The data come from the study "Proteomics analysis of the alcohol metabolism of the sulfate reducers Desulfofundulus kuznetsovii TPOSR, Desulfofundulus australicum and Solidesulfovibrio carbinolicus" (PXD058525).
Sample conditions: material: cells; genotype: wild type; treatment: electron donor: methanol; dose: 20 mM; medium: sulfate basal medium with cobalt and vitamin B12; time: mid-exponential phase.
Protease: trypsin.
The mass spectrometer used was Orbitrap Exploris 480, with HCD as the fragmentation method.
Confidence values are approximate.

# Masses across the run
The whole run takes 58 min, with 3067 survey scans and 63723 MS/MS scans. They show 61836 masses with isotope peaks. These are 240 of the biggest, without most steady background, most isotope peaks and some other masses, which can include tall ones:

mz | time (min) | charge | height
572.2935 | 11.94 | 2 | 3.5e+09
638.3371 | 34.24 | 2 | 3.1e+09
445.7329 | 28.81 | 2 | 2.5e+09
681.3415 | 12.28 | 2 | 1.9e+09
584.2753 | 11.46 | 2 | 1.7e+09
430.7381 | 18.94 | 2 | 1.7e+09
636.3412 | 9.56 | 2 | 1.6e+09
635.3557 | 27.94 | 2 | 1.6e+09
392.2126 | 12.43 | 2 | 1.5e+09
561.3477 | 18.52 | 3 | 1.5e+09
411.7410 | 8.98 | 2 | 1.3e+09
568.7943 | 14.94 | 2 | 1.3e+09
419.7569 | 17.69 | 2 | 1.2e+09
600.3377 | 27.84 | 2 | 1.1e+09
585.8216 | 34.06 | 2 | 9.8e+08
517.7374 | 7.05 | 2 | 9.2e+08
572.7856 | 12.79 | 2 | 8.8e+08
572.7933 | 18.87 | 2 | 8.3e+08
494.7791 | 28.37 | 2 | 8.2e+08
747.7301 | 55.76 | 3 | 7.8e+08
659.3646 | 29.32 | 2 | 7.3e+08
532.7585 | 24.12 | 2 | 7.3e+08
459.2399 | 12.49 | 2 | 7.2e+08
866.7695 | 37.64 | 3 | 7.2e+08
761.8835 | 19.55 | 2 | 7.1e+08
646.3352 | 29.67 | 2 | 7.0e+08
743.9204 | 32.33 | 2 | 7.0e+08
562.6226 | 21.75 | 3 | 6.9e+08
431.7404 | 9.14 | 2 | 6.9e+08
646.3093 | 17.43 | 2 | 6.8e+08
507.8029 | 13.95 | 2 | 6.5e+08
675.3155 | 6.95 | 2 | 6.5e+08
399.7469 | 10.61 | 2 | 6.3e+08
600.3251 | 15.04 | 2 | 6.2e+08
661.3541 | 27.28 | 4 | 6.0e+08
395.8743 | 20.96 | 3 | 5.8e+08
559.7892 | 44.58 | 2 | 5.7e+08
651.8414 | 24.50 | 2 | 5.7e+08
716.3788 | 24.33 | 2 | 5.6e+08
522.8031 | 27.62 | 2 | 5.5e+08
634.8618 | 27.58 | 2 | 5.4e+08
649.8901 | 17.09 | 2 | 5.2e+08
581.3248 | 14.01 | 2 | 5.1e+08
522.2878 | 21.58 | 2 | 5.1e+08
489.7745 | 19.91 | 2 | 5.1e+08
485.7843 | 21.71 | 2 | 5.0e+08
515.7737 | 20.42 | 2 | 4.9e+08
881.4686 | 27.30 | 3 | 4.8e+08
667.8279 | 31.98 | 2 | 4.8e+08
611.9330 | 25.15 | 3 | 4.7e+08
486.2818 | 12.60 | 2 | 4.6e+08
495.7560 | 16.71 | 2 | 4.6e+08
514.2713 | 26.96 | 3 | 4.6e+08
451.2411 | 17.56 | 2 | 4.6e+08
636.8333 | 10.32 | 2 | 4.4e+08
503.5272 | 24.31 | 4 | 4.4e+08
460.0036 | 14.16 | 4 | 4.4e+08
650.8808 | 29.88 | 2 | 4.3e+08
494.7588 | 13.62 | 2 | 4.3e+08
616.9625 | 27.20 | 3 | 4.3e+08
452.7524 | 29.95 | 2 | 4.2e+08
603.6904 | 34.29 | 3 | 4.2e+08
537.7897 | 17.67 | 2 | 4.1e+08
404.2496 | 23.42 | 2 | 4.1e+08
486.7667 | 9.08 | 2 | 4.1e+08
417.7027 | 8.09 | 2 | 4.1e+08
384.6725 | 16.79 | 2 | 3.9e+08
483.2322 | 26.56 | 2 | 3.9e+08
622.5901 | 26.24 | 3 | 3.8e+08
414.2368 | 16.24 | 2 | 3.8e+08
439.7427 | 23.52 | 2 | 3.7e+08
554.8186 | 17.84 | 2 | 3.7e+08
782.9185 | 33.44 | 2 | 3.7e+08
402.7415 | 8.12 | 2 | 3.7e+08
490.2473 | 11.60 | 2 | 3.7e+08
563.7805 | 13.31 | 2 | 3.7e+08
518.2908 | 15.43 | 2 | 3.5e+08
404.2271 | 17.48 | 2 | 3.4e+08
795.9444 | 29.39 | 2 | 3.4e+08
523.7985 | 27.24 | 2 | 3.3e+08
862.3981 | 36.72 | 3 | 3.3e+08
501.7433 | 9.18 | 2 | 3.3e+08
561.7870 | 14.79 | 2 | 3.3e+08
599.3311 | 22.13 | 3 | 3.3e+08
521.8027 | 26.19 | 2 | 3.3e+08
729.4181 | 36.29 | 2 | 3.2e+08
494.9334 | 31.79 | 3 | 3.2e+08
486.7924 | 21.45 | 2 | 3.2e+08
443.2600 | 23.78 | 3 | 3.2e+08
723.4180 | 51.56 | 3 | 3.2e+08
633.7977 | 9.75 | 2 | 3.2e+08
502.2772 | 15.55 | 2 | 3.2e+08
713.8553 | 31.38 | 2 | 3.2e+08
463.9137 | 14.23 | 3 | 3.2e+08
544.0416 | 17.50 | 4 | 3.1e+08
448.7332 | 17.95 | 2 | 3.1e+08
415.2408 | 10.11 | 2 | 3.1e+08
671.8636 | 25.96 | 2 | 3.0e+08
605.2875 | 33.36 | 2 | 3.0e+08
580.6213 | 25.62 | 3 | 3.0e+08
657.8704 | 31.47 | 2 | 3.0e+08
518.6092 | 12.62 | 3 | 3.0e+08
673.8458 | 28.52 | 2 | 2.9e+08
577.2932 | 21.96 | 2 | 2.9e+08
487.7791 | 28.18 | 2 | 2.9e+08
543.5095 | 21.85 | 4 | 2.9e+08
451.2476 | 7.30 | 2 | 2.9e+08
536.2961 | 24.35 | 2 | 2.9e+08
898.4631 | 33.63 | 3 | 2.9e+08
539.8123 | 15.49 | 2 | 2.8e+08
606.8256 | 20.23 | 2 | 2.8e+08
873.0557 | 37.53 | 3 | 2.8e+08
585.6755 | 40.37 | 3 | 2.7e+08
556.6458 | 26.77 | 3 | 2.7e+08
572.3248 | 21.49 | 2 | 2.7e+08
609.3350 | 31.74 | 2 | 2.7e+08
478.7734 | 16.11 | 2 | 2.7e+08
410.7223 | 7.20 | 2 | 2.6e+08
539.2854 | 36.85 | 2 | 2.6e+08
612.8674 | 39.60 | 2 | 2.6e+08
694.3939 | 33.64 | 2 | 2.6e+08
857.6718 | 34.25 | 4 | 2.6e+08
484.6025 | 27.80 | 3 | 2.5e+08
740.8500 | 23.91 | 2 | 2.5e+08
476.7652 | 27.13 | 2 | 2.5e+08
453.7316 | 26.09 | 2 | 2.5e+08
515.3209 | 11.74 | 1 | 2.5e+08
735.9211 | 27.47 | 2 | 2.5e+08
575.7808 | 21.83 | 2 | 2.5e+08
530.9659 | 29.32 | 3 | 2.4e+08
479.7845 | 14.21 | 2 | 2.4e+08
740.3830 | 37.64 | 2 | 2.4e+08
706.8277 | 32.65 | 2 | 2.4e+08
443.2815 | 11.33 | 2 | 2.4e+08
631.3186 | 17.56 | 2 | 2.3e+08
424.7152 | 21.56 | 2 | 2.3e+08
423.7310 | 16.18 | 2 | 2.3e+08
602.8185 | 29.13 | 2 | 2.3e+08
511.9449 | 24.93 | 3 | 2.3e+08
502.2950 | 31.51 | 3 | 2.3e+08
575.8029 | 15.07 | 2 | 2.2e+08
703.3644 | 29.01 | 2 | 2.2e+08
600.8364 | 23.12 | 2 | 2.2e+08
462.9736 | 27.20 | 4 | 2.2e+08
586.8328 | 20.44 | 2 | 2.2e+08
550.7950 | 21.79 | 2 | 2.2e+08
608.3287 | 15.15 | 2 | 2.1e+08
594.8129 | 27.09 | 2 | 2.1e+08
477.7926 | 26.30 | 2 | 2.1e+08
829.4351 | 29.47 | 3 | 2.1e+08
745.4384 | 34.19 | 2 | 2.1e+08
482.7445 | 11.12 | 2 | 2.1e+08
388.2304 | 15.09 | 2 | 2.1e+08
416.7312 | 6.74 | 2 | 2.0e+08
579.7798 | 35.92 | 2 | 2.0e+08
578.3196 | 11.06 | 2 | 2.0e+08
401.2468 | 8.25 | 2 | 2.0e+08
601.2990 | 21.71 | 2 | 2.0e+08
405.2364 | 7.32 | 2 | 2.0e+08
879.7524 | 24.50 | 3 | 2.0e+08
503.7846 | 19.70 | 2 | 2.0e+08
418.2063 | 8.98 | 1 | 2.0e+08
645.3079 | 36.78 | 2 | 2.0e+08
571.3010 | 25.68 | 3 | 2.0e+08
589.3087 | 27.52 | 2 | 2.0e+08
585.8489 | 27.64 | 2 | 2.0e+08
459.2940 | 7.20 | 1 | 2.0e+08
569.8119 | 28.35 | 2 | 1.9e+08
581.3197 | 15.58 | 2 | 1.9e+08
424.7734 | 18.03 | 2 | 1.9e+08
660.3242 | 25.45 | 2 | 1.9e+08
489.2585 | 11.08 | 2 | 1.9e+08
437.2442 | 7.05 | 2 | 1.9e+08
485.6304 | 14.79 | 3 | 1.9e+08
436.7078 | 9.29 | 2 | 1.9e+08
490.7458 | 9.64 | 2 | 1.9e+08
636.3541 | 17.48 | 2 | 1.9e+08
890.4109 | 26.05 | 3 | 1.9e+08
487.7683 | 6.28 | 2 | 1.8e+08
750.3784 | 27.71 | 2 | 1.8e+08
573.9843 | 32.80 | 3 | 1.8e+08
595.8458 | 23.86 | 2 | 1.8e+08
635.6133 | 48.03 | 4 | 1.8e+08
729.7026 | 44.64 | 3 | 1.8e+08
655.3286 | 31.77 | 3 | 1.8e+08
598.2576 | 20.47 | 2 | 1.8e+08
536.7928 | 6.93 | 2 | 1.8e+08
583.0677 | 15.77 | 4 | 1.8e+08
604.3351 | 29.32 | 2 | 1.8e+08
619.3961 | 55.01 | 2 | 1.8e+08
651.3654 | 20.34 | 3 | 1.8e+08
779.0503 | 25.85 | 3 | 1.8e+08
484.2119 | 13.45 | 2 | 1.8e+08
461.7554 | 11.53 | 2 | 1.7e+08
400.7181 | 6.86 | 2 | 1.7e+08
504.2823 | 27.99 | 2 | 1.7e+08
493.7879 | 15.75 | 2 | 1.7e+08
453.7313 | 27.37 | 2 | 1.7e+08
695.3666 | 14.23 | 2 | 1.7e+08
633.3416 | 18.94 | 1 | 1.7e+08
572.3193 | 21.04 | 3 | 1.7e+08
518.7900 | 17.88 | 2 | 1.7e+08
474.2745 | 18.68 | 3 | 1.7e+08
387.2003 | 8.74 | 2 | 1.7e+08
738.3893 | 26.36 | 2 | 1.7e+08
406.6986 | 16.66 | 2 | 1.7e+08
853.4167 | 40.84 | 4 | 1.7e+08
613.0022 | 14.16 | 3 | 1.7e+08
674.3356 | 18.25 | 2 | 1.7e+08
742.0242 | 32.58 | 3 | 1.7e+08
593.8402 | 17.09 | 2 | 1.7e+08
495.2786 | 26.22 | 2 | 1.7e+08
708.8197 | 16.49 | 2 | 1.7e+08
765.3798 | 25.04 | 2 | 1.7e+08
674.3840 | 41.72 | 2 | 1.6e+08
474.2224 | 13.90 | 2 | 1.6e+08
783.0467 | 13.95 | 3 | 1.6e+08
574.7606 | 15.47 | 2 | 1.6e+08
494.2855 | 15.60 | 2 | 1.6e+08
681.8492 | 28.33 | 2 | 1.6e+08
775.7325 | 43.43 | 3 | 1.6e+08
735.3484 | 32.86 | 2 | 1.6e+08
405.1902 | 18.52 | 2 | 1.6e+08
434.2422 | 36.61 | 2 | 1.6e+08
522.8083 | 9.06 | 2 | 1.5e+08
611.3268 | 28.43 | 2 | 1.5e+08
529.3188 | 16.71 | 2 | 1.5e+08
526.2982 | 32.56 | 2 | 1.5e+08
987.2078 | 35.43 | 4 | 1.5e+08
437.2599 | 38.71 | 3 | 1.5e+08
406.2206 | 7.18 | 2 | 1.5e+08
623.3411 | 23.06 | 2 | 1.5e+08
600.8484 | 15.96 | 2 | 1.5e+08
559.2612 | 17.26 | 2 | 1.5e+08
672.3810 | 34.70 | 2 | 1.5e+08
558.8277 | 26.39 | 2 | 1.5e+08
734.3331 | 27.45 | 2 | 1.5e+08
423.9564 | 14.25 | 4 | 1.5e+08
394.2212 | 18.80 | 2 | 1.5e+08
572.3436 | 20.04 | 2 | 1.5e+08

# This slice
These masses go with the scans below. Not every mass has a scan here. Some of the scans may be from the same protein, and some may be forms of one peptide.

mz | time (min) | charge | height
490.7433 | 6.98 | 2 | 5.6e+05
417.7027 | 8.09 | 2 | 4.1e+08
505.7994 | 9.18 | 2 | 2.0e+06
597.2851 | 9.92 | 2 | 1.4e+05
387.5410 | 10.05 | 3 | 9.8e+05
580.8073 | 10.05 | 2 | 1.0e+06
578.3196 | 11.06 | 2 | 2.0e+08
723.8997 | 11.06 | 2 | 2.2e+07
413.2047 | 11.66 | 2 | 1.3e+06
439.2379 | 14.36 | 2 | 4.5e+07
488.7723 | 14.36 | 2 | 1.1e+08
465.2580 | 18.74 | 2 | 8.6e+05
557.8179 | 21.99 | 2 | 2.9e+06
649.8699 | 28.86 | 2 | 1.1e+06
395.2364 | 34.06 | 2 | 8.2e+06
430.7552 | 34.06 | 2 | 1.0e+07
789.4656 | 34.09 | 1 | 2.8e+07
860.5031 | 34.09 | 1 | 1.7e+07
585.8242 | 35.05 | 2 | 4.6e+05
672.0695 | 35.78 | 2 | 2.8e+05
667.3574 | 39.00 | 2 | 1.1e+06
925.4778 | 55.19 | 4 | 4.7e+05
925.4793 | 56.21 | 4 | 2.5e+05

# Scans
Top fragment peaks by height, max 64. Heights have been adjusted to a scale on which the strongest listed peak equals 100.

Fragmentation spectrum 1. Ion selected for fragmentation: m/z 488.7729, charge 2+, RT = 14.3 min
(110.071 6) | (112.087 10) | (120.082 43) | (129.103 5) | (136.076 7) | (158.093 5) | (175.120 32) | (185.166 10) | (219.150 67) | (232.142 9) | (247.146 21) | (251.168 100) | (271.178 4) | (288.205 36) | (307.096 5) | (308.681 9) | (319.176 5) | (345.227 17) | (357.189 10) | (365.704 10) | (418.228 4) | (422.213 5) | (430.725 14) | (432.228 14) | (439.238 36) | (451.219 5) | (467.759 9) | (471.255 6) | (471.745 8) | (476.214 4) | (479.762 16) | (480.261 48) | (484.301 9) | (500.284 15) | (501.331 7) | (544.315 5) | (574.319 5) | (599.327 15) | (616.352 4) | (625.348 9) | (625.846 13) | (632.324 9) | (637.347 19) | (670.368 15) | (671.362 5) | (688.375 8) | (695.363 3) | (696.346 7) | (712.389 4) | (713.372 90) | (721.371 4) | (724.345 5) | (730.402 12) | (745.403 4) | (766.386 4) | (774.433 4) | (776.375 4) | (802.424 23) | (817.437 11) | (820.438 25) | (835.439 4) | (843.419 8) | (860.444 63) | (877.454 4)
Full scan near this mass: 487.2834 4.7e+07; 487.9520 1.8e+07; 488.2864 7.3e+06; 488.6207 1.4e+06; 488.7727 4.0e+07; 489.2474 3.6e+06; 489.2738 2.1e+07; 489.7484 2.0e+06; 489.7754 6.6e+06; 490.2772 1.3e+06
Assignment: VFNDRLGR [near certain]
Protein: Uncharacterized protein (C3Y92_01315, A0A4P6HLI5, Solidesulfovibrio carbinolicus)
What each peak is: Imm-R-NH3 112.09, Imm-F 120.08, y1-NH3+ 158.09, y1+ 175.12, a2+ 219.15, y2+ 232.14, b2+ 247.15, y4++ 251.17, y5++ 308.68, y3+ 345.23, y6-NH3++ 357.19, y6++ 365.70, y7-NH3++ 430.73, y7++ 439.24, b4+ 476.21, precursor-H2O++ 479.76, precursor-NH3++ 480.26, y4-NH3+ 484.30, y4+ 501.33, y5-NH3+ 599.33, y5+ 616.35, b5+ 632.32, y6-H2O+ 712.39, y6-NH3+ 713.37, y6+ 730.40, b6+ 745.40, a7+ 774.43, b7+ 802.42, y7-NH3+ 860.44

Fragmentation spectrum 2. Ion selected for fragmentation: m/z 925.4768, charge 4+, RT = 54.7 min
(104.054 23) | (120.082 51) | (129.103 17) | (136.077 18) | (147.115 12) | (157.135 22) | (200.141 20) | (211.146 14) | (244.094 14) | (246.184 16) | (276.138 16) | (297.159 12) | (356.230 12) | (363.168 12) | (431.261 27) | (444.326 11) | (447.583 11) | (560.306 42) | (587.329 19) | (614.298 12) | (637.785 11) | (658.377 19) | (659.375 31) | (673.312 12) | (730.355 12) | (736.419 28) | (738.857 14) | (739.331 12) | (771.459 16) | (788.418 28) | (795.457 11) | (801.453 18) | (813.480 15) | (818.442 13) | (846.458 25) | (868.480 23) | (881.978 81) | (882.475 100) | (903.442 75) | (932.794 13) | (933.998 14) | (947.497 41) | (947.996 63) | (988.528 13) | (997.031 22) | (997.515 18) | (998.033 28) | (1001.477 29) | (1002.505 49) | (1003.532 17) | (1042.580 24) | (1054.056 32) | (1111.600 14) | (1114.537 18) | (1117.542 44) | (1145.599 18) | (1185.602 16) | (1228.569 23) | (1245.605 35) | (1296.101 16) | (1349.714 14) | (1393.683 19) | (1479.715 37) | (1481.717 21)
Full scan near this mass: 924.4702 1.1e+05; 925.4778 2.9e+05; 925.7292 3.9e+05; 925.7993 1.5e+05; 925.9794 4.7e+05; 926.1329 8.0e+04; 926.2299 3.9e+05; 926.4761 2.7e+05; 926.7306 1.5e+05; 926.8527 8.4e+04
Assignment: NKLDTKLPLVADYYGAMVNISFQDVDEVEGQVK [near certain]
Protein: Uncharacterized protein (C3Y92_01315, A0A4P6HLI5, Solidesulfovibrio carbinolicus)
What each peak is: Imm-M 104.05, Imm-F 120.08, y1-H2O+ 129.10, Imm-Y 136.08, y1+ 147.12, internal-LP 211.15, internal-QD 244.09, y2+ 246.18, internal-FQ 276.14, b3+ 356.23, internal-SFQ 363.17, y4+ 431.26, y5+ 560.31, y11-H2O++ 614.30, y6+ 659.38, b13++ 736.42, y7+ 788.42, b7+ 813.48, b15++ 846.46, b16++ 881.98, b16++ 13C 882.48, y8+ 903.44, b17++ 947.50, b17++ 13C 948.00, b18-NH3++ 988.53, b18++ 997.03, y9+ 1002.51, b19++ 1054.06, y20++ 1114.54, y10+ 1117.54, b21-NH3++ 1145.60, y11-NH3+ 1228.57, y11+ 1245.61, y13+ 1479.72

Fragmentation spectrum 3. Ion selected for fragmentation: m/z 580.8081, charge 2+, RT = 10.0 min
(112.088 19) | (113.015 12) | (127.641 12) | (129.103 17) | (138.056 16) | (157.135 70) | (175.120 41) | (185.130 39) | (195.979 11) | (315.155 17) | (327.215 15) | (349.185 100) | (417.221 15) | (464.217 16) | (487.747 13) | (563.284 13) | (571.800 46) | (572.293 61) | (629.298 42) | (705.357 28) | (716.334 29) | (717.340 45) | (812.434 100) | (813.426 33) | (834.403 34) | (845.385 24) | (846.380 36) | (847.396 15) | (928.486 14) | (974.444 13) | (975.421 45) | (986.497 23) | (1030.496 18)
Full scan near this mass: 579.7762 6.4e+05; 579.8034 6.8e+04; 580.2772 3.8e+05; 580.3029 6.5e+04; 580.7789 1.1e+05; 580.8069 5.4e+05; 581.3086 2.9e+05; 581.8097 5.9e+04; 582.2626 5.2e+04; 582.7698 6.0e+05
Assignment: LGREGAIDSSR [near certain]
Protein: Uncharacterized protein (C3Y92_01315, A0A4P6HLI5, Solidesulfovibrio carbinolicus)
What each peak is: Imm-R-NH3 112.09, internal-AI-CO 157.14, y1+ 175.12, internal-AI 185.13, b3+ 327.22, y3+ 349.19, y4+ 464.22, precursor-H2O++ 571.80, precursor-NH3++ 572.29, y7+ 705.36, b8+ 812.43, y8+ 834.40, b10+ 986.50, y10-NH3+ 1030.50

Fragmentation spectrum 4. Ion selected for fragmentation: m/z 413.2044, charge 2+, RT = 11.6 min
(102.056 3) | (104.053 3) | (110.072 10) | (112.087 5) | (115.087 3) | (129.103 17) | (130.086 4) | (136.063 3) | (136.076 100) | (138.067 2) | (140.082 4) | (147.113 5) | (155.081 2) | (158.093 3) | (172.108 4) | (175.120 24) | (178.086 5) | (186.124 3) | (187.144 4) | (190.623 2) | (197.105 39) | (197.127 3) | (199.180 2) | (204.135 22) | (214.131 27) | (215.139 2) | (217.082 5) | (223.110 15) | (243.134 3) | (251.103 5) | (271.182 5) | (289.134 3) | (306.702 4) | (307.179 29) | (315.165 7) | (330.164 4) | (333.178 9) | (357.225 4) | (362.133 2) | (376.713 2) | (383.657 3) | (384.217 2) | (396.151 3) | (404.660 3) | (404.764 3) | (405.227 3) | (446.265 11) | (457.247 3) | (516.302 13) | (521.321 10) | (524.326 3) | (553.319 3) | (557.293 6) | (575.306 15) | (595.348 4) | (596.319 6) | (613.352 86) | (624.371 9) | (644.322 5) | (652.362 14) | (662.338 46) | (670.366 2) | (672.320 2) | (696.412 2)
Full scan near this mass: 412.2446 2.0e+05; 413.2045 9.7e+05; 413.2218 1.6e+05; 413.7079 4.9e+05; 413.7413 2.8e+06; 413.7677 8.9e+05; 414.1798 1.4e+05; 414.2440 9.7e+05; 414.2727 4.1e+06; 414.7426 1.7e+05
Assignment: YSELEGK [near certain]
Protein: Uncharacterized protein (C3Y92_01315, A0A4P6HLI5, Solidesulfovibrio carbinolicus)
What each peak is: Imm-E 102.06, y1-H2O+ 129.10, y1-NH3+ 130.09, Imm-Y 136.08, y1+ 147.11, y2-H2O+ 186.12, y2+ 204.14, a2+ 223.11, b2+ 251.10, y3-H2O+ 315.17, y3+ 333.18, b3-H2O+ 362.13, y4+ 446.27, y5-H2O+ 557.29, y5+ 575.31, y6-H2O+ 644.32, y6+ 662.34

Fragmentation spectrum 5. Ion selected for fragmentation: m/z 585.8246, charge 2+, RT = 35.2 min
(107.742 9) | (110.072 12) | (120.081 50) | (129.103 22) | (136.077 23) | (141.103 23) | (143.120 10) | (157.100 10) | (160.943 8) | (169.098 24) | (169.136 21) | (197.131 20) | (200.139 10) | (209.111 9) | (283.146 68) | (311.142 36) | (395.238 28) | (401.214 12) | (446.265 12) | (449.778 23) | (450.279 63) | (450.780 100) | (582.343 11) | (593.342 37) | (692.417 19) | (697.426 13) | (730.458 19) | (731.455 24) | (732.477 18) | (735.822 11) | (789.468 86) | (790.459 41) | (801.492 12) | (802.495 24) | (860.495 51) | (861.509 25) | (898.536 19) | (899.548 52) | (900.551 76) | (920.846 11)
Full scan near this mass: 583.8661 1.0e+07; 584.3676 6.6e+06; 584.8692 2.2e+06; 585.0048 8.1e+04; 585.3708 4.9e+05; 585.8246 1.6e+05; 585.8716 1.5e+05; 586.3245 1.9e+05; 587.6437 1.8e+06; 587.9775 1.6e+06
Assignment: FYAPVFTGIR [near certain]
Protein: Uncharacterized protein (C3Y92_01315, A0A4P6HLI5, Solidesulfovibrio carbinolicus)
What each peak is: Imm-F 120.08, Imm-Y 136.08, a2+ 283.15, b2+ 311.14, y7++ 395.24, y4+ 446.27, y5+ 593.34, y6+ 692.42, y7+ 789.47, y8+ 860.50

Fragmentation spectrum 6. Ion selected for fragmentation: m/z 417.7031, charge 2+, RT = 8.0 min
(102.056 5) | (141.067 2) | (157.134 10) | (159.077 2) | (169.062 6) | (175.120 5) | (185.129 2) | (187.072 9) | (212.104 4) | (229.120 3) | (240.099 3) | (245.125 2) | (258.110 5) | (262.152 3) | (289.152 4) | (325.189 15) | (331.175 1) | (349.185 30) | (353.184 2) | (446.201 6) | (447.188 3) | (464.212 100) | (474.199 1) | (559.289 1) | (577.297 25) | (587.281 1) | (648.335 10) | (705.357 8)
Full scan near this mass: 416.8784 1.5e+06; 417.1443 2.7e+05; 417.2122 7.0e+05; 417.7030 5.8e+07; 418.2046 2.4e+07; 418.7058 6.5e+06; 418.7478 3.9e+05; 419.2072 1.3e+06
Relative to scan 3, this peptide measures about 326.21 Da lighter. Shared peaks include scan 3's y1+, y3+, y4+ and y7+.
Assignment: EGAIDSSR [near certain]
Protein: Uncharacterized protein (C3Y92_01315, A0A4P6HLI5, Solidesulfovibrio carbinolicus)
What each peak is: a1+ 102.06, internal-AI-CO 157.13, a2+ 159.08, b2-H2O+ 169.06, y1+ 175.12, internal-AI 185.13, b2+ 187.07, internal-ID 229.12, b3-H2O+ 240.10, y2-NH3+ 245.13, b3+ 258.11, y2+ 262.15, y5++ 289.15, y3-H2O+ 331.18, y3+ 349.19, y7++ 353.18, y4-H2O+ 446.20, y4-NH3+ 447.19, y4+ 464.21, y5-H2O+ 559.29, y5+ 577.30, y6+ 648.34, y7+ 705.36

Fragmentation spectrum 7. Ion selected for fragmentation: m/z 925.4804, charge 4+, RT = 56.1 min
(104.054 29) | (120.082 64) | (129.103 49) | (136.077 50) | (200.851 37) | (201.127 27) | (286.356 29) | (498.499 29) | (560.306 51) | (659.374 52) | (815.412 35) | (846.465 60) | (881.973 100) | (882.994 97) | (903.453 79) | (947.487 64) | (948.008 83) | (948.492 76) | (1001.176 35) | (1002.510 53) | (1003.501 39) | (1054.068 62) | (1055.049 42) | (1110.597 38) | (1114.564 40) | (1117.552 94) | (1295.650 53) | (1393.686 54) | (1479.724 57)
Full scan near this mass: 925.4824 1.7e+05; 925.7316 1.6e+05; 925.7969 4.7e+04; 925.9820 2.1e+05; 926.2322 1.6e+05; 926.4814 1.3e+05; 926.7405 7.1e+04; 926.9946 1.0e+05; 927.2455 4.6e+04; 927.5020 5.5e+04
The same precursor as scan 2. Shared peaks include that scan's b17++, b19++, y5+, y6+, y8+, y9+, y10+ and y13+.
Assignment: NKLDTKLPLVADYYGAMVNISFQDVDEVEGQVK [very likely]
Protein: Uncharacterized protein (C3Y92_01315, A0A4P6HLI5, Solidesulfovibrio carbinolicus)
What each peak is: Imm-M 104.05, Imm-F 120.08, y1-H2O+ 129.10, Imm-Y 136.08, y5+ 560.31, y6+ 659.37, b15++ 846.47, b16++ 881.97, y8+ 903.45, b17++ 947.49, y9+ 1002.51, b19++ 1054.07, b20++ 1110.60, y10+ 1117.55, y13+ 1479.72

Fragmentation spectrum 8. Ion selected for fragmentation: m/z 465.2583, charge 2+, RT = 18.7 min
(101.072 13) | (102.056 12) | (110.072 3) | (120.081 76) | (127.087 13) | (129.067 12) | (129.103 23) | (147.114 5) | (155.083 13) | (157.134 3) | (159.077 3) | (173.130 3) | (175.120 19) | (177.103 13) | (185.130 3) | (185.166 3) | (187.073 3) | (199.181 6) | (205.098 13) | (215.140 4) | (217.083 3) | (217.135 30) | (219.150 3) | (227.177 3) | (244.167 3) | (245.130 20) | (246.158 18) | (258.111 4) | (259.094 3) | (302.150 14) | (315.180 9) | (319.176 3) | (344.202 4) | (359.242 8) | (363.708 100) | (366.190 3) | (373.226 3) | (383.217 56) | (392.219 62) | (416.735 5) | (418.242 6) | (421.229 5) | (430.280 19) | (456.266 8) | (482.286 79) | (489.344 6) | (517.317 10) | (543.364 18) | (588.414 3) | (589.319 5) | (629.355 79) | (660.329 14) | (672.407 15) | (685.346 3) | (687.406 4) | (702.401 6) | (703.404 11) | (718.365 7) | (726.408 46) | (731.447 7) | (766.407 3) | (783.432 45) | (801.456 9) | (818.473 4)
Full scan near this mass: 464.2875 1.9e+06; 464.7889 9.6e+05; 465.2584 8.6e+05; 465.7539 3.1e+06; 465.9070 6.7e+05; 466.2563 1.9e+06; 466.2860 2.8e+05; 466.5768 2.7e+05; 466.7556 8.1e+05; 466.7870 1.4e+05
Assignment: GAEELAIAR [near certain]
Protein: Uncharacterized protein (C3Y92_01825, A0A4P6HHT5, Solidesulfovibrio carbinolicus)
What each peak is: a2+ 101.07, Imm-E 102.06, b2+ 129.07, y1+ 175.12, y2+ 246.16, b3+ 258.11, y3+ 359.24, y4+ 430.28, y5+ 543.36, y6+ 672.41, y7+ 801.46
Likely also present: FGPFVHAR (2+), giving b2+ 205.10, b3+ 302.15, y3+ 383.22, y4+ 482.29, y5+ 629.36, b6+ 685.35, y6+ 726.41, y7+ 783.43

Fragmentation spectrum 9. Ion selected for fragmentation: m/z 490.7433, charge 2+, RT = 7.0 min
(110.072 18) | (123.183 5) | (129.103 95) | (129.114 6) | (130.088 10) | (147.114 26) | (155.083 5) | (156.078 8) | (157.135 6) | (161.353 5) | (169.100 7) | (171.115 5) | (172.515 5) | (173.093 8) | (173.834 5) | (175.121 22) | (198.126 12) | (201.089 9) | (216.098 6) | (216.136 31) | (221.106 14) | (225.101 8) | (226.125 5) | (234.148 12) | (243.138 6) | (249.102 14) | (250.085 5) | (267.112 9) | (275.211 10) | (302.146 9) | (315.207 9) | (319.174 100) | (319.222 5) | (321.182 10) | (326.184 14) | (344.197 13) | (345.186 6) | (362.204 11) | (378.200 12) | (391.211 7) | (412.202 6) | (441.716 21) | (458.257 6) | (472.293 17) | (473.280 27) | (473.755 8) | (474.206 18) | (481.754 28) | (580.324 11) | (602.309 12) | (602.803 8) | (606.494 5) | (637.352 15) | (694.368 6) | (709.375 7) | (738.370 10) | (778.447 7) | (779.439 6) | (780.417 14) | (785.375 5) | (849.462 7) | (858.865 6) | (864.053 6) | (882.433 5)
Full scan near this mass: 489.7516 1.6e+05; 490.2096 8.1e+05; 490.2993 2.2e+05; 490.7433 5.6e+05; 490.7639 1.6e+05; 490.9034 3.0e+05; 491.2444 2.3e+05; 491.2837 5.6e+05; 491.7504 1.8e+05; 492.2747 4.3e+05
Assignment: no reliable match

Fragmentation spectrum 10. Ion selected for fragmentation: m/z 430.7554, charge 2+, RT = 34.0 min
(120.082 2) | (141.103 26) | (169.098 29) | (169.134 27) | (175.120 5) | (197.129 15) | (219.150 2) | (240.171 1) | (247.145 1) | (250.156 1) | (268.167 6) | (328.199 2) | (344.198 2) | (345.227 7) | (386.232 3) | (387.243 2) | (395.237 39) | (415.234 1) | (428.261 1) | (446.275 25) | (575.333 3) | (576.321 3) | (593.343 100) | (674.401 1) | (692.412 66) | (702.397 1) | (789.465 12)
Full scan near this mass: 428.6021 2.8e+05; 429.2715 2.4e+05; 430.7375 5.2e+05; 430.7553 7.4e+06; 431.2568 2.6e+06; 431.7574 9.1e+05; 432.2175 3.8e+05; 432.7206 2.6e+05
Against scan 5, the neutral mass is about 310.14 Da lighter. Shared peaks include scan 5's y4+, y5+, y6+, y7+ and y7++.
Assignment: APVFTGIR [near certain]
Protein: Uncharacterized protein (C3Y92_01315, A0A4P6HLI5, Solidesulfovibrio carbinolicus)
What each peak is: Imm-F 120.08, a2+ 141.10, b2+ 169.10, internal-PV-CO 169.13, y1+ 175.12, internal-PV 197.13, internal-VF-CO 219.15, a3+ 240.17, internal-VF 247.15, b3-H2O+ 250.16, b3+ 268.17, y3-NH3+ 328.20, internal-PVF 344.20, y3+ 345.23, y7-H2O++ 386.23, a4+ 387.24, y7++ 395.24, b4+ 415.23, y4-H2O+ 428.26, y4+ 446.28, y5-H2O+ 575.33, y5-NH3+ 576.32, y5+ 593.34, y6-H2O+ 674.40, y6+ 692.41, y7+ 789.47

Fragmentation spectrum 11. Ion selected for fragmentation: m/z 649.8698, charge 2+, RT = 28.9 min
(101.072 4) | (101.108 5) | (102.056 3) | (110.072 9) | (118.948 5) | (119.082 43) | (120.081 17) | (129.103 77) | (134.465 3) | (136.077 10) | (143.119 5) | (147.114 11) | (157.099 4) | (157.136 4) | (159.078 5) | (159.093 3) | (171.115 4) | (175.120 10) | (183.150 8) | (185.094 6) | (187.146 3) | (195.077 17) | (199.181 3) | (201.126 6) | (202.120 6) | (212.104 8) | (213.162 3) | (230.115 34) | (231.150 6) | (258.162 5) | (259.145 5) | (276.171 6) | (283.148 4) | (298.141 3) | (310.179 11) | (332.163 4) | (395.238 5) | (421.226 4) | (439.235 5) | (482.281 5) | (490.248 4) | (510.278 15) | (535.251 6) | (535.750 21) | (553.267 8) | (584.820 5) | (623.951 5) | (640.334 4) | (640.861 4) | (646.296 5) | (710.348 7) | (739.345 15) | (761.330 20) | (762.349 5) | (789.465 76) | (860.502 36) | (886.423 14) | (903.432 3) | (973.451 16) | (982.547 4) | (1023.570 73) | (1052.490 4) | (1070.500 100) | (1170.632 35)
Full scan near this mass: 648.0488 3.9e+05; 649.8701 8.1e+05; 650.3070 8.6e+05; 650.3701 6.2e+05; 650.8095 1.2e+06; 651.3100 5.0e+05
Relative to scan 5, the neutral mass is about 128.09 Da heavier. The peaks in common include that scan's y7+, y7++ and y8+. Moved by the same mass: that scan's b2+ to 439.24 (b3+ here).
Assignment: KFYAPVFTGIR [near certain]
Protein: Uncharacterized protein (C3Y92_01315, A0A4P6HLI5, Solidesulfovibrio carbinolicus)
What each peak is: a1+ 101.11, Imm-F 120.08, Imm-Y 136.08, y1+ 175.12, b2-H2O+ 258.16, b2-NH3+ 259.15, b2+ 276.17, internal-YAP 332.16, y7++ 395.24, b3-H2O+ 421.23, b3+ 439.24, a4+ 482.28, b4+ 510.28, precursor-H2O++ 640.86, y7+ 789.47, y8+ 860.50, y9+ 1023.57, y10+ 1170.63

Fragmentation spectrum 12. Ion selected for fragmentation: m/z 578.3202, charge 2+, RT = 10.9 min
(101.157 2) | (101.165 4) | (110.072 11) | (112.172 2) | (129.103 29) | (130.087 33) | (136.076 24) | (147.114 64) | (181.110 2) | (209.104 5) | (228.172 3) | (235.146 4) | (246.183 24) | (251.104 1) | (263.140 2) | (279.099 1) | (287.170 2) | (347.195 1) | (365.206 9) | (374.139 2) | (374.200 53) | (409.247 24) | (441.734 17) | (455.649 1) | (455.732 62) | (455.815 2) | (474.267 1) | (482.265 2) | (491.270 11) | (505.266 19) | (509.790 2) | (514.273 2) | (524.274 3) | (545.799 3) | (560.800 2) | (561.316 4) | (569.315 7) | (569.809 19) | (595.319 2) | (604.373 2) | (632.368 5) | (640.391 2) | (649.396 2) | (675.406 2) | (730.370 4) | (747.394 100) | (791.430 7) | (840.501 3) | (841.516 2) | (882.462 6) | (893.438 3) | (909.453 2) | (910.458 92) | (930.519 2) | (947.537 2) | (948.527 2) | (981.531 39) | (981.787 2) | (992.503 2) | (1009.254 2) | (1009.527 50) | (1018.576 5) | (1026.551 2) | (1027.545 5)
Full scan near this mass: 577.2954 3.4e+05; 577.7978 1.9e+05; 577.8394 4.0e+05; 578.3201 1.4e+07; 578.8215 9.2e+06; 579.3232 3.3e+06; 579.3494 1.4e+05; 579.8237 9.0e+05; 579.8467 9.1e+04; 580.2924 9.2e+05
Assignment: HARPVADYVK [near certain]
Protein: Uncharacterized protein (C3Y92_01315, A0A4P6HLI5, Solidesulfovibrio carbinolicus)
What each peak is: Imm-H 110.07, y1-H2O+ 129.10, y1-NH3+ 130.09, Imm-Y 136.08, y1+ 147.11, a2+ 181.11, b2+ 209.10, y2-H2O+ 228.17, internal-YV-CO 235.15, y2+ 246.18, internal-DY-CO 251.10, internal-YV 263.14, internal-DY 279.10, b3-H2O+ 347.20, b3+ 365.21, b7++ 374.20, y3+ 409.25, b8++ 455.73, y8++ 474.27, b9++ 505.27, y9++ 509.79, y4+ 524.27, precursor-H2O++ 569.32, precursor-NH3++ 569.81, a6+ 604.37, b6+ 632.37, b7-NH3+ 730.37, b7+ 747.39, y7+ 791.43, a8+ 882.46, b8-NH3+ 893.44, b8+ 910.46, y8+ 947.54, a9+ 981.53, b9-NH3+ 992.50, b9+ 1009.53, y9+ 1018.58

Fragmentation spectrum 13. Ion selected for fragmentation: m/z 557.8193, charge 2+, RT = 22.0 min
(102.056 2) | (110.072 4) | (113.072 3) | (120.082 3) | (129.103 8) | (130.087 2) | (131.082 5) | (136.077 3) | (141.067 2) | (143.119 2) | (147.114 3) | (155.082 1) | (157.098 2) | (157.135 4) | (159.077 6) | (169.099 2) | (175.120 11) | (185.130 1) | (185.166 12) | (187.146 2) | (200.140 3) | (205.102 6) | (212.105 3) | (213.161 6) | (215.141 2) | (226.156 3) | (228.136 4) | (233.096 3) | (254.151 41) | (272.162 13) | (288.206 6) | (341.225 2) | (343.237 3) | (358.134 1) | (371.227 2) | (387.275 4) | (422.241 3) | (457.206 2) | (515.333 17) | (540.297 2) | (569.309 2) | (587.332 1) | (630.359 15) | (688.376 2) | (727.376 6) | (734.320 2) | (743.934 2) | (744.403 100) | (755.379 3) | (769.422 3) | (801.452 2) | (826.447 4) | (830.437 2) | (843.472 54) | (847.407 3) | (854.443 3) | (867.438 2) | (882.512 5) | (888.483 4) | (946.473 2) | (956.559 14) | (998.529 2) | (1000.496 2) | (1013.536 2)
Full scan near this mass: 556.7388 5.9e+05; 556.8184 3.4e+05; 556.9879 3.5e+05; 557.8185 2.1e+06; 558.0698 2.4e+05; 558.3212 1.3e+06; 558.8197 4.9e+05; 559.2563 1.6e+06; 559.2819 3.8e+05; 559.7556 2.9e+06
Assignment: GTLVNDQVLR [near certain]
Protein: Nicotinate-nucleotide--dimethylbenzimidazole phosphoribosyltransferase (cobT, A0A1M6EZJ1, Desulfofundulus thermosubterraneus)
What each peak is: a2+ 131.08, b2-H2O+ 141.07, b2+ 159.08, y1+ 175.12, internal-LV-CO 185.17, internal-TL-CO 187.15, internal-QV-CO 200.14, internal-LV 213.16, internal-TL 215.14, internal-QV 228.14, b3-H2O+ 254.15, b3+ 272.16, y2+ 288.21, a4+ 343.24, b4+ 371.23, y3+ 387.28, y7++ 422.24, internal-VNDQ 457.21, y4+ 515.33, y5+ 630.36, y6-NH3+ 727.38, y6+ 744.40, y7-NH3+ 826.45, y7+ 843.47, y8+ 956.56

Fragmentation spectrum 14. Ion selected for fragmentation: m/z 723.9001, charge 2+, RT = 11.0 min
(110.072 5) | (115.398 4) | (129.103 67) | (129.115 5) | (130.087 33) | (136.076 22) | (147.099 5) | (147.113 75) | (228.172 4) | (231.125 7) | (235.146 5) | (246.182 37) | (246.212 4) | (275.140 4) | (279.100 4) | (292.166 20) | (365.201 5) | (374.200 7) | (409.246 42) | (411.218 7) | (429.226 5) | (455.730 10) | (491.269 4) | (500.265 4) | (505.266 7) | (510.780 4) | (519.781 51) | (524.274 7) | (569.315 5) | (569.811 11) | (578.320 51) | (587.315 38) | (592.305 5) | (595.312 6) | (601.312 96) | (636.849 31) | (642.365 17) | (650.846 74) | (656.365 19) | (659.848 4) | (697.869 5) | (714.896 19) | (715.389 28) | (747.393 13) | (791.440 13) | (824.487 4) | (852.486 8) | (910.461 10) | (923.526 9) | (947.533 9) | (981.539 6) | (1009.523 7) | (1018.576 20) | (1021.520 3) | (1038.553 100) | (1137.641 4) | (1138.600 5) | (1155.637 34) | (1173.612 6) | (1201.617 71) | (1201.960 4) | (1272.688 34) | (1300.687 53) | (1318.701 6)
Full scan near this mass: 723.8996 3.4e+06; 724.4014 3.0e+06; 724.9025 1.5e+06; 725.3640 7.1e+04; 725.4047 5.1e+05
Against scan 12, this peptide measures about 291.16 Da heavier. Shared peaks include that scan's y1+, y2+, y3+, y4+, y7+, y8+ and y9+. Moved by the same mass, divided by the ion's charge: that scan's b2+ to 500.27 (b4+ here), b3+ to 656.37 (b5+ here), b6+ to 923.53 (b8+ here), b7+ to 1038.55 (b9+ here), b7++ to 519.78 (b9++ here).
Assignment: YKHARPVADYVK [near certain]
Protein: Uncharacterized protein (C3Y92_01315, A0A4P6HLI5, Solidesulfovibrio carbinolicus)
What each peak is: Imm-H 110.07, y1-H2O+ 129.10, Imm-R 129.12, y1-NH3+ 130.09, Imm-Y 136.08, y1+ 147.11, y2-H2O+ 228.17, y2+ 246.18, b2-NH3+ 275.14, internal-DY 279.10, b2+ 292.17, y3+ 409.25, b3-H2O+ 411.22, b3+ 429.23, b4+ 500.27, b9-H2O++ 510.78, b9++ 519.78, y4+ 524.27, y10-H2O++ 569.32, y10-NH3++ 569.81, y10++ 578.32, b10-H2O++ 592.31, y5+ 595.31, b10++ 601.31, y11++ 642.37, b11++ 650.85, b5+ 656.37, precursor-H2O++ 714.90, precursor-NH3++ 715.39, y7+ 791.44, a7+ 824.49, b7+ 852.49, b8+ 923.53, y8+ 947.53, y9+ 1018.58, b9-NH3+ 1021.52, b9+ 1038.55, y10-NH3+ 1138.60, y10+ 1155.64, b10+ 1201.62, a11+ 1272.69, b11+ 1300.69

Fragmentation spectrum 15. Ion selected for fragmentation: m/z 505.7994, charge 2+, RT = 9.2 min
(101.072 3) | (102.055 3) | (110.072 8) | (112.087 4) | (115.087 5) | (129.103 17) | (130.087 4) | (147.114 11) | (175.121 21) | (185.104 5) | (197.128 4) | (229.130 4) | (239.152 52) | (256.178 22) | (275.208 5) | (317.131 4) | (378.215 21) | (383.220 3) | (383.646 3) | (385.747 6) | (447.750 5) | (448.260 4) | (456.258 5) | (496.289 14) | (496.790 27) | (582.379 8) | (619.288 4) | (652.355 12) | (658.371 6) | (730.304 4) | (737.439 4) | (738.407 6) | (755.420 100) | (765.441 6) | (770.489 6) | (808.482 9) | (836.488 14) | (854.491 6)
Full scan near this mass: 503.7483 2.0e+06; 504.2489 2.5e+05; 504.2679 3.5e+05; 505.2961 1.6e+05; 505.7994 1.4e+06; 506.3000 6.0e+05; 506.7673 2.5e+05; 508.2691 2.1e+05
Assignment: VRPGAGNIAR [near certain]
Protein: Nicotinate-nucleotide--dimethylbenzimidazole phosphoribosyltransferase (cobT, A0A1M6EZJ1, Desulfofundulus thermosubterraneus)
What each peak is: Imm-R-NH3 112.09, y1+ 175.12, y2-NH3+ 229.13, b2-NH3+ 239.15, b2+ 256.18, y8++ 378.22, b8++ 383.22, y9-NH3++ 447.75, y9++ 456.26, precursor-H2O++ 496.79, b7+ 652.36, y7+ 658.37, y8-NH3+ 738.41, y8+ 755.42, b8+ 765.44, a9+ 808.48, b9+ 836.49

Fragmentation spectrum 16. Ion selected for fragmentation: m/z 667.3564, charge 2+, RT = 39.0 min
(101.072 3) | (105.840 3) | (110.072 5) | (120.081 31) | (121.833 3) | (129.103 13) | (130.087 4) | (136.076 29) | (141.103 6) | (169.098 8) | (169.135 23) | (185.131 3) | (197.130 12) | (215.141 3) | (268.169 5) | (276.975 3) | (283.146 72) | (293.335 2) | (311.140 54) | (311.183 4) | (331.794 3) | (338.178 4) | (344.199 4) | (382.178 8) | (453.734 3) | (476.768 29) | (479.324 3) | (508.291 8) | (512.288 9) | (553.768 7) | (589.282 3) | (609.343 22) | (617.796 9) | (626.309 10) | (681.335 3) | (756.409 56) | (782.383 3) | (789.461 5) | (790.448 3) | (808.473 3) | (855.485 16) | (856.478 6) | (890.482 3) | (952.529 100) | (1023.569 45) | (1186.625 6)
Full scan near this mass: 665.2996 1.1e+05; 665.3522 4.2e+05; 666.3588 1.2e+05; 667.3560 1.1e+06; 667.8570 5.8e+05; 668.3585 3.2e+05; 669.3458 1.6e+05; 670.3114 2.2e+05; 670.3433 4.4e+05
Against scan 5, the neutral mass is about 163.06 Da heavier. The peaks in common include that scan's b2+. Shifted by that mass, divided by the ion's charge: scan 5's y4+ to 609.34 (y5+ here), y5+ to 756.41 (y6+ here), y6+ to 855.49 (y7+ here), y7+ to 952.53 (y8+ here), y7++ to 476.77 (y8++ here).
Assignment: FYAPVFTGIRY [near certain]
Protein: Uncharacterized protein (C3Y92_01315, A0A4P6HLI5, Solidesulfovibrio carbinolicus)
What each peak is: Imm-F 120.08, Imm-Y 136.08, internal-AP-CO 141.10, internal-AP 169.10, internal-PV-CO 169.14, internal-PV 197.13, internal-APV 268.17, a2+ 283.15, b2+ 311.14, internal-PVF 344.20, b3+ 382.18, y8++ 476.77, y4+ 508.29, y9++ 512.29, y5+ 609.34, y6+ 756.41, y7+ 855.49, y8+ 952.53, y9+ 1023.57, y10+ 1186.63

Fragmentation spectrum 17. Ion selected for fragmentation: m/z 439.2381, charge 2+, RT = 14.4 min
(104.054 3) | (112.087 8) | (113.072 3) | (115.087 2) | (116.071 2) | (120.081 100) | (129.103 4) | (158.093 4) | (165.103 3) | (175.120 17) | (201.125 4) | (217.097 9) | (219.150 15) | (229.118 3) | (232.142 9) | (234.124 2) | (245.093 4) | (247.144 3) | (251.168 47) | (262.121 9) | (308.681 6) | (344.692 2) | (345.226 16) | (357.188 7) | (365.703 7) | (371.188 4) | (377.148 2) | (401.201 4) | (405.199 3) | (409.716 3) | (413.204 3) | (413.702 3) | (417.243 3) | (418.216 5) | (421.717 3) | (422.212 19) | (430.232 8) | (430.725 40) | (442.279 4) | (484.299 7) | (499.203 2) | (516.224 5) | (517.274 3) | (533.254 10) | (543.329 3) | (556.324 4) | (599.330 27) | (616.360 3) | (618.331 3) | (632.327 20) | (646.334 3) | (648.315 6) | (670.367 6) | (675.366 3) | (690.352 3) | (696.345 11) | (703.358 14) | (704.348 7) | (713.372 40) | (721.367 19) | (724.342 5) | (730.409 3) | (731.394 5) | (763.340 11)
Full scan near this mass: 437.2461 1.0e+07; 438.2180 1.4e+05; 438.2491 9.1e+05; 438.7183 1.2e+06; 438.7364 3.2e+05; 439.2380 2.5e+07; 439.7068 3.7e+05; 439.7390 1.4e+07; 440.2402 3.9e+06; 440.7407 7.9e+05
Against scan 1, this peptide measures about 99.07 Da lighter. The two peak together, so the shorter may have broken off the longer in the ion source. Shared peaks include scan 1's y1+, y2+, y3+, y4++, y5+, y5++, y6+ and y6++. Moved by the same mass: that scan's b4+ to 377.15 (b3+ here), b5+ to 533.25 (b4+ here), b6+ to 646.33 (b5+ here), b7+ to 703.36 (b6+ here).
Assignment: FNDRLGR [near certain]
Protein: Uncharacterized protein (C3Y92_01315, A0A4P6HLI5, Solidesulfovibrio carbinolicus)
What each peak is: Imm-R-NH3 112.09, Imm-F 120.08, y1-NH3+ 158.09, y1+ 175.12, y2+ 232.14, a2+ 234.12, b2-NH3+ 245.09, y4++ 251.17, b2+ 262.12, y5++ 308.68, y3+ 345.23, y6-NH3++ 357.19, y6++ 365.70, b3+ 377.15, precursor-H2O++ 430.23, precursor-NH3++ 430.73, y4-NH3+ 484.30, b4-NH3+ 516.22, b4+ 533.25, y5-NH3+ 599.33, y5+ 616.36, b5+ 646.33, b6+ 703.36, y6-NH3+ 713.37, y6+ 730.41

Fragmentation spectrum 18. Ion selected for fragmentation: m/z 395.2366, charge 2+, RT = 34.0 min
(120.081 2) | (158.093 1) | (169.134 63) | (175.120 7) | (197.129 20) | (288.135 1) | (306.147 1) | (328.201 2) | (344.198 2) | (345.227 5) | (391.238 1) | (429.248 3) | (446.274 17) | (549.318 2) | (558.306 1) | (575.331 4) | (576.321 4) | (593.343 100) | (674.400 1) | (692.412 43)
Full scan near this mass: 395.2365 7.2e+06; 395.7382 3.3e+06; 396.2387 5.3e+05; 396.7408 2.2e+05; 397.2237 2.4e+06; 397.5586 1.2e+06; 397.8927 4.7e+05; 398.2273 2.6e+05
Compared with scan 10, the neutral mass is about 71.04 Da lighter. The two peak together, so the shorter may have broken off the longer in the ion source. The peaks in common include that scan's y1+, y3+, y4+, y5+ and y6+. Moved by the same mass: that scan's b3+ to 197.13 (b2+ here), b4+ to 344.20 (b3+ here).
Assignment: PVFTGIR [near certain]
Protein: Uncharacterized protein (C3Y92_01315, A0A4P6HLI5, Solidesulfovibrio carbinolicus)
What each peak is: Imm-F 120.08, y1-NH3+ 158.09, a2+ 169.13, y1+ 175.12, b2+ 197.13, internal-FTG-H2O 288.14, internal-FTG 306.15, y3-NH3+ 328.20, b3+ 344.20, y3+ 345.23, y4-NH3+ 429.25, y4+ 446.27, y5-H2O+ 575.33, y5-NH3+ 576.32, y5+ 593.34, y6-H2O+ 674.40, y6+ 692.41

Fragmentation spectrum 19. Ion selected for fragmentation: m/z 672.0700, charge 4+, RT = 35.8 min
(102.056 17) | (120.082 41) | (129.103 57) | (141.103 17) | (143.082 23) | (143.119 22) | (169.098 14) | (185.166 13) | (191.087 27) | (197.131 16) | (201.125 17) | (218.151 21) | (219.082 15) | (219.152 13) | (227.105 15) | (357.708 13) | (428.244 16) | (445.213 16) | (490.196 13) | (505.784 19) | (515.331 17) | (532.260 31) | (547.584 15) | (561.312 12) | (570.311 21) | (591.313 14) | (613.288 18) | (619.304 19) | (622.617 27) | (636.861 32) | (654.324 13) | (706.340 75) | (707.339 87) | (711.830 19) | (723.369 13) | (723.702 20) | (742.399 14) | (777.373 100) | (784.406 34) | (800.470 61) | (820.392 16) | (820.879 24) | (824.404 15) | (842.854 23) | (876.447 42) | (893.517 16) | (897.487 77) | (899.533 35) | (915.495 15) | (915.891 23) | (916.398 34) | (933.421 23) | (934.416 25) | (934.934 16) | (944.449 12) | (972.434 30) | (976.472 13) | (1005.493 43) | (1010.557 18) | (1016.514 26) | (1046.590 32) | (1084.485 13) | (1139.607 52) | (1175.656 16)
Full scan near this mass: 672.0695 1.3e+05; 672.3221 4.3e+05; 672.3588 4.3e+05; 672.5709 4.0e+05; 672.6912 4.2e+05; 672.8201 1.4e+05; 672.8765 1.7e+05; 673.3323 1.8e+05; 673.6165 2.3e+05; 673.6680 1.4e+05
Assignment: not identified
Part of the spectrum fits: DAASRPVSILEVASDVTER (3+), giving y5+ 619.30, y6+ 706.34, y7+ 777.37, y8+ 876.45, b10+ 1010.56, b11+ 1139.61

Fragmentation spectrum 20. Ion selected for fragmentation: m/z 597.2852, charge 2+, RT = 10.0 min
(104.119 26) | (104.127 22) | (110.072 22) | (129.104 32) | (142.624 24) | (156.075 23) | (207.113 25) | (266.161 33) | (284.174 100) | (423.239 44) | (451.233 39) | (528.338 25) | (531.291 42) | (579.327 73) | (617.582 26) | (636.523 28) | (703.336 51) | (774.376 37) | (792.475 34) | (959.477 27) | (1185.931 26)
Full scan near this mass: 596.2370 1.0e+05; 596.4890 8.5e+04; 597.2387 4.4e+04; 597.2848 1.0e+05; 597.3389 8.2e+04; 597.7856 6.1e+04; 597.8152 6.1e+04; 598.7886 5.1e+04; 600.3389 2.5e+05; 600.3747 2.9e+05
Assignment: AYGQAGDSTPAR [very likely]
Protein: Regulator of replication initiation timing (SAMN02745219_02109, A0A1M6HV26, Desulfofundulus thermosubterraneus)
What each peak is: a2+ 207.11, y5+ 531.29, y7+ 703.34, y8+ 774.38

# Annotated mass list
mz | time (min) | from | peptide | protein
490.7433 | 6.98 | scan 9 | not assigned | -
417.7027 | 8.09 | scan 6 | EGAIDSSR | Uncharacterized protein (A0A4P6HLI5)
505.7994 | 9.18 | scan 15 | VRPGAGNIAR | cobT
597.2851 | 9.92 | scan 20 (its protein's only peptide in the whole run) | AYGQAGDSTPAR | Regulator of replication initiation timing (A0A1M6HV26) (rests on one peptide)
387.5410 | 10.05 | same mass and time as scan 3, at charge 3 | LGREGAIDSSR | Uncharacterized protein (A0A4P6HLI5)
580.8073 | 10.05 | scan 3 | LGREGAIDSSR | Uncharacterized protein (A0A4P6HLI5)
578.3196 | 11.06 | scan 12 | HARPVADYVK | Uncharacterized protein (A0A4P6HLI5)
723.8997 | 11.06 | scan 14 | YKHARPVADYVK | Uncharacterized protein (A0A4P6HLI5)
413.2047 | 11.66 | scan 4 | YSELEGK | Uncharacterized protein (A0A4P6HLI5)
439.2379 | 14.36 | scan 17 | FNDRLGR | Uncharacterized protein (A0A4P6HLI5)
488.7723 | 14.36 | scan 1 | VFNDRLGR | Uncharacterized protein (A0A4P6HLI5)
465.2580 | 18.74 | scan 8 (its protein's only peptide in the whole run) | GAEELAIAR | Uncharacterized protein (A0A4P6HHT5) (rests on one peptide)
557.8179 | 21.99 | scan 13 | GTLVNDQVLR | cobT
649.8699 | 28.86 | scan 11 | KFYAPVFTGIR | Uncharacterized protein (A0A4P6HLI5)
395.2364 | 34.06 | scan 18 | PVFTGIR | Uncharacterized protein (A0A4P6HLI5)
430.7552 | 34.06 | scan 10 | APVFTGIR | Uncharacterized protein (A0A4P6HLI5)
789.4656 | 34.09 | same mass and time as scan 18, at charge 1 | PVFTGIR | Uncharacterized protein (A0A4P6HLI5)
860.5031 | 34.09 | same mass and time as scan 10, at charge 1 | APVFTGIR | Uncharacterized protein (A0A4P6HLI5)
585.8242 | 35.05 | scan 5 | FYAPVFTGIR | Uncharacterized protein (A0A4P6HLI5)
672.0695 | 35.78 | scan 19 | not assigned | -
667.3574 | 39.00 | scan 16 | FYAPVFTGIRY | Uncharacterized protein (A0A4P6HLI5)
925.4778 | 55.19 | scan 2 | NKLDTKLPLVADYYGAMVNISFQDVDEVEGQVK | Uncharacterized protein (A0A4P6HLI5)
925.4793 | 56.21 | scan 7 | NKLDTKLPLVADYYGAMVNISFQDVDEVEGQVK | Uncharacterized protein (A0A4P6HLI5)

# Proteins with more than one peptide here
- Scans 1, 2, 3, 4, 5, 6, 7, 10, 11, 12, 14, 16, 17 and 18: 13 peptides of Uncharacterized protein (C3Y92_01315, A0A4P6HLI5, Solidesulfovibrio carbinolicus). These scans cover residues 213-283 and 296-302 of its 333 residues.
- Scans 13 and 15: 2 peptides of Nicotinate-nucleotide--dimethylbenzimidazole phosphoribosyltransferase (cobT, A0A1M6EZJ1, Desulfofundulus thermosubterraneus). These scans cover residues 129-138 and 201-210 of its 355 residues.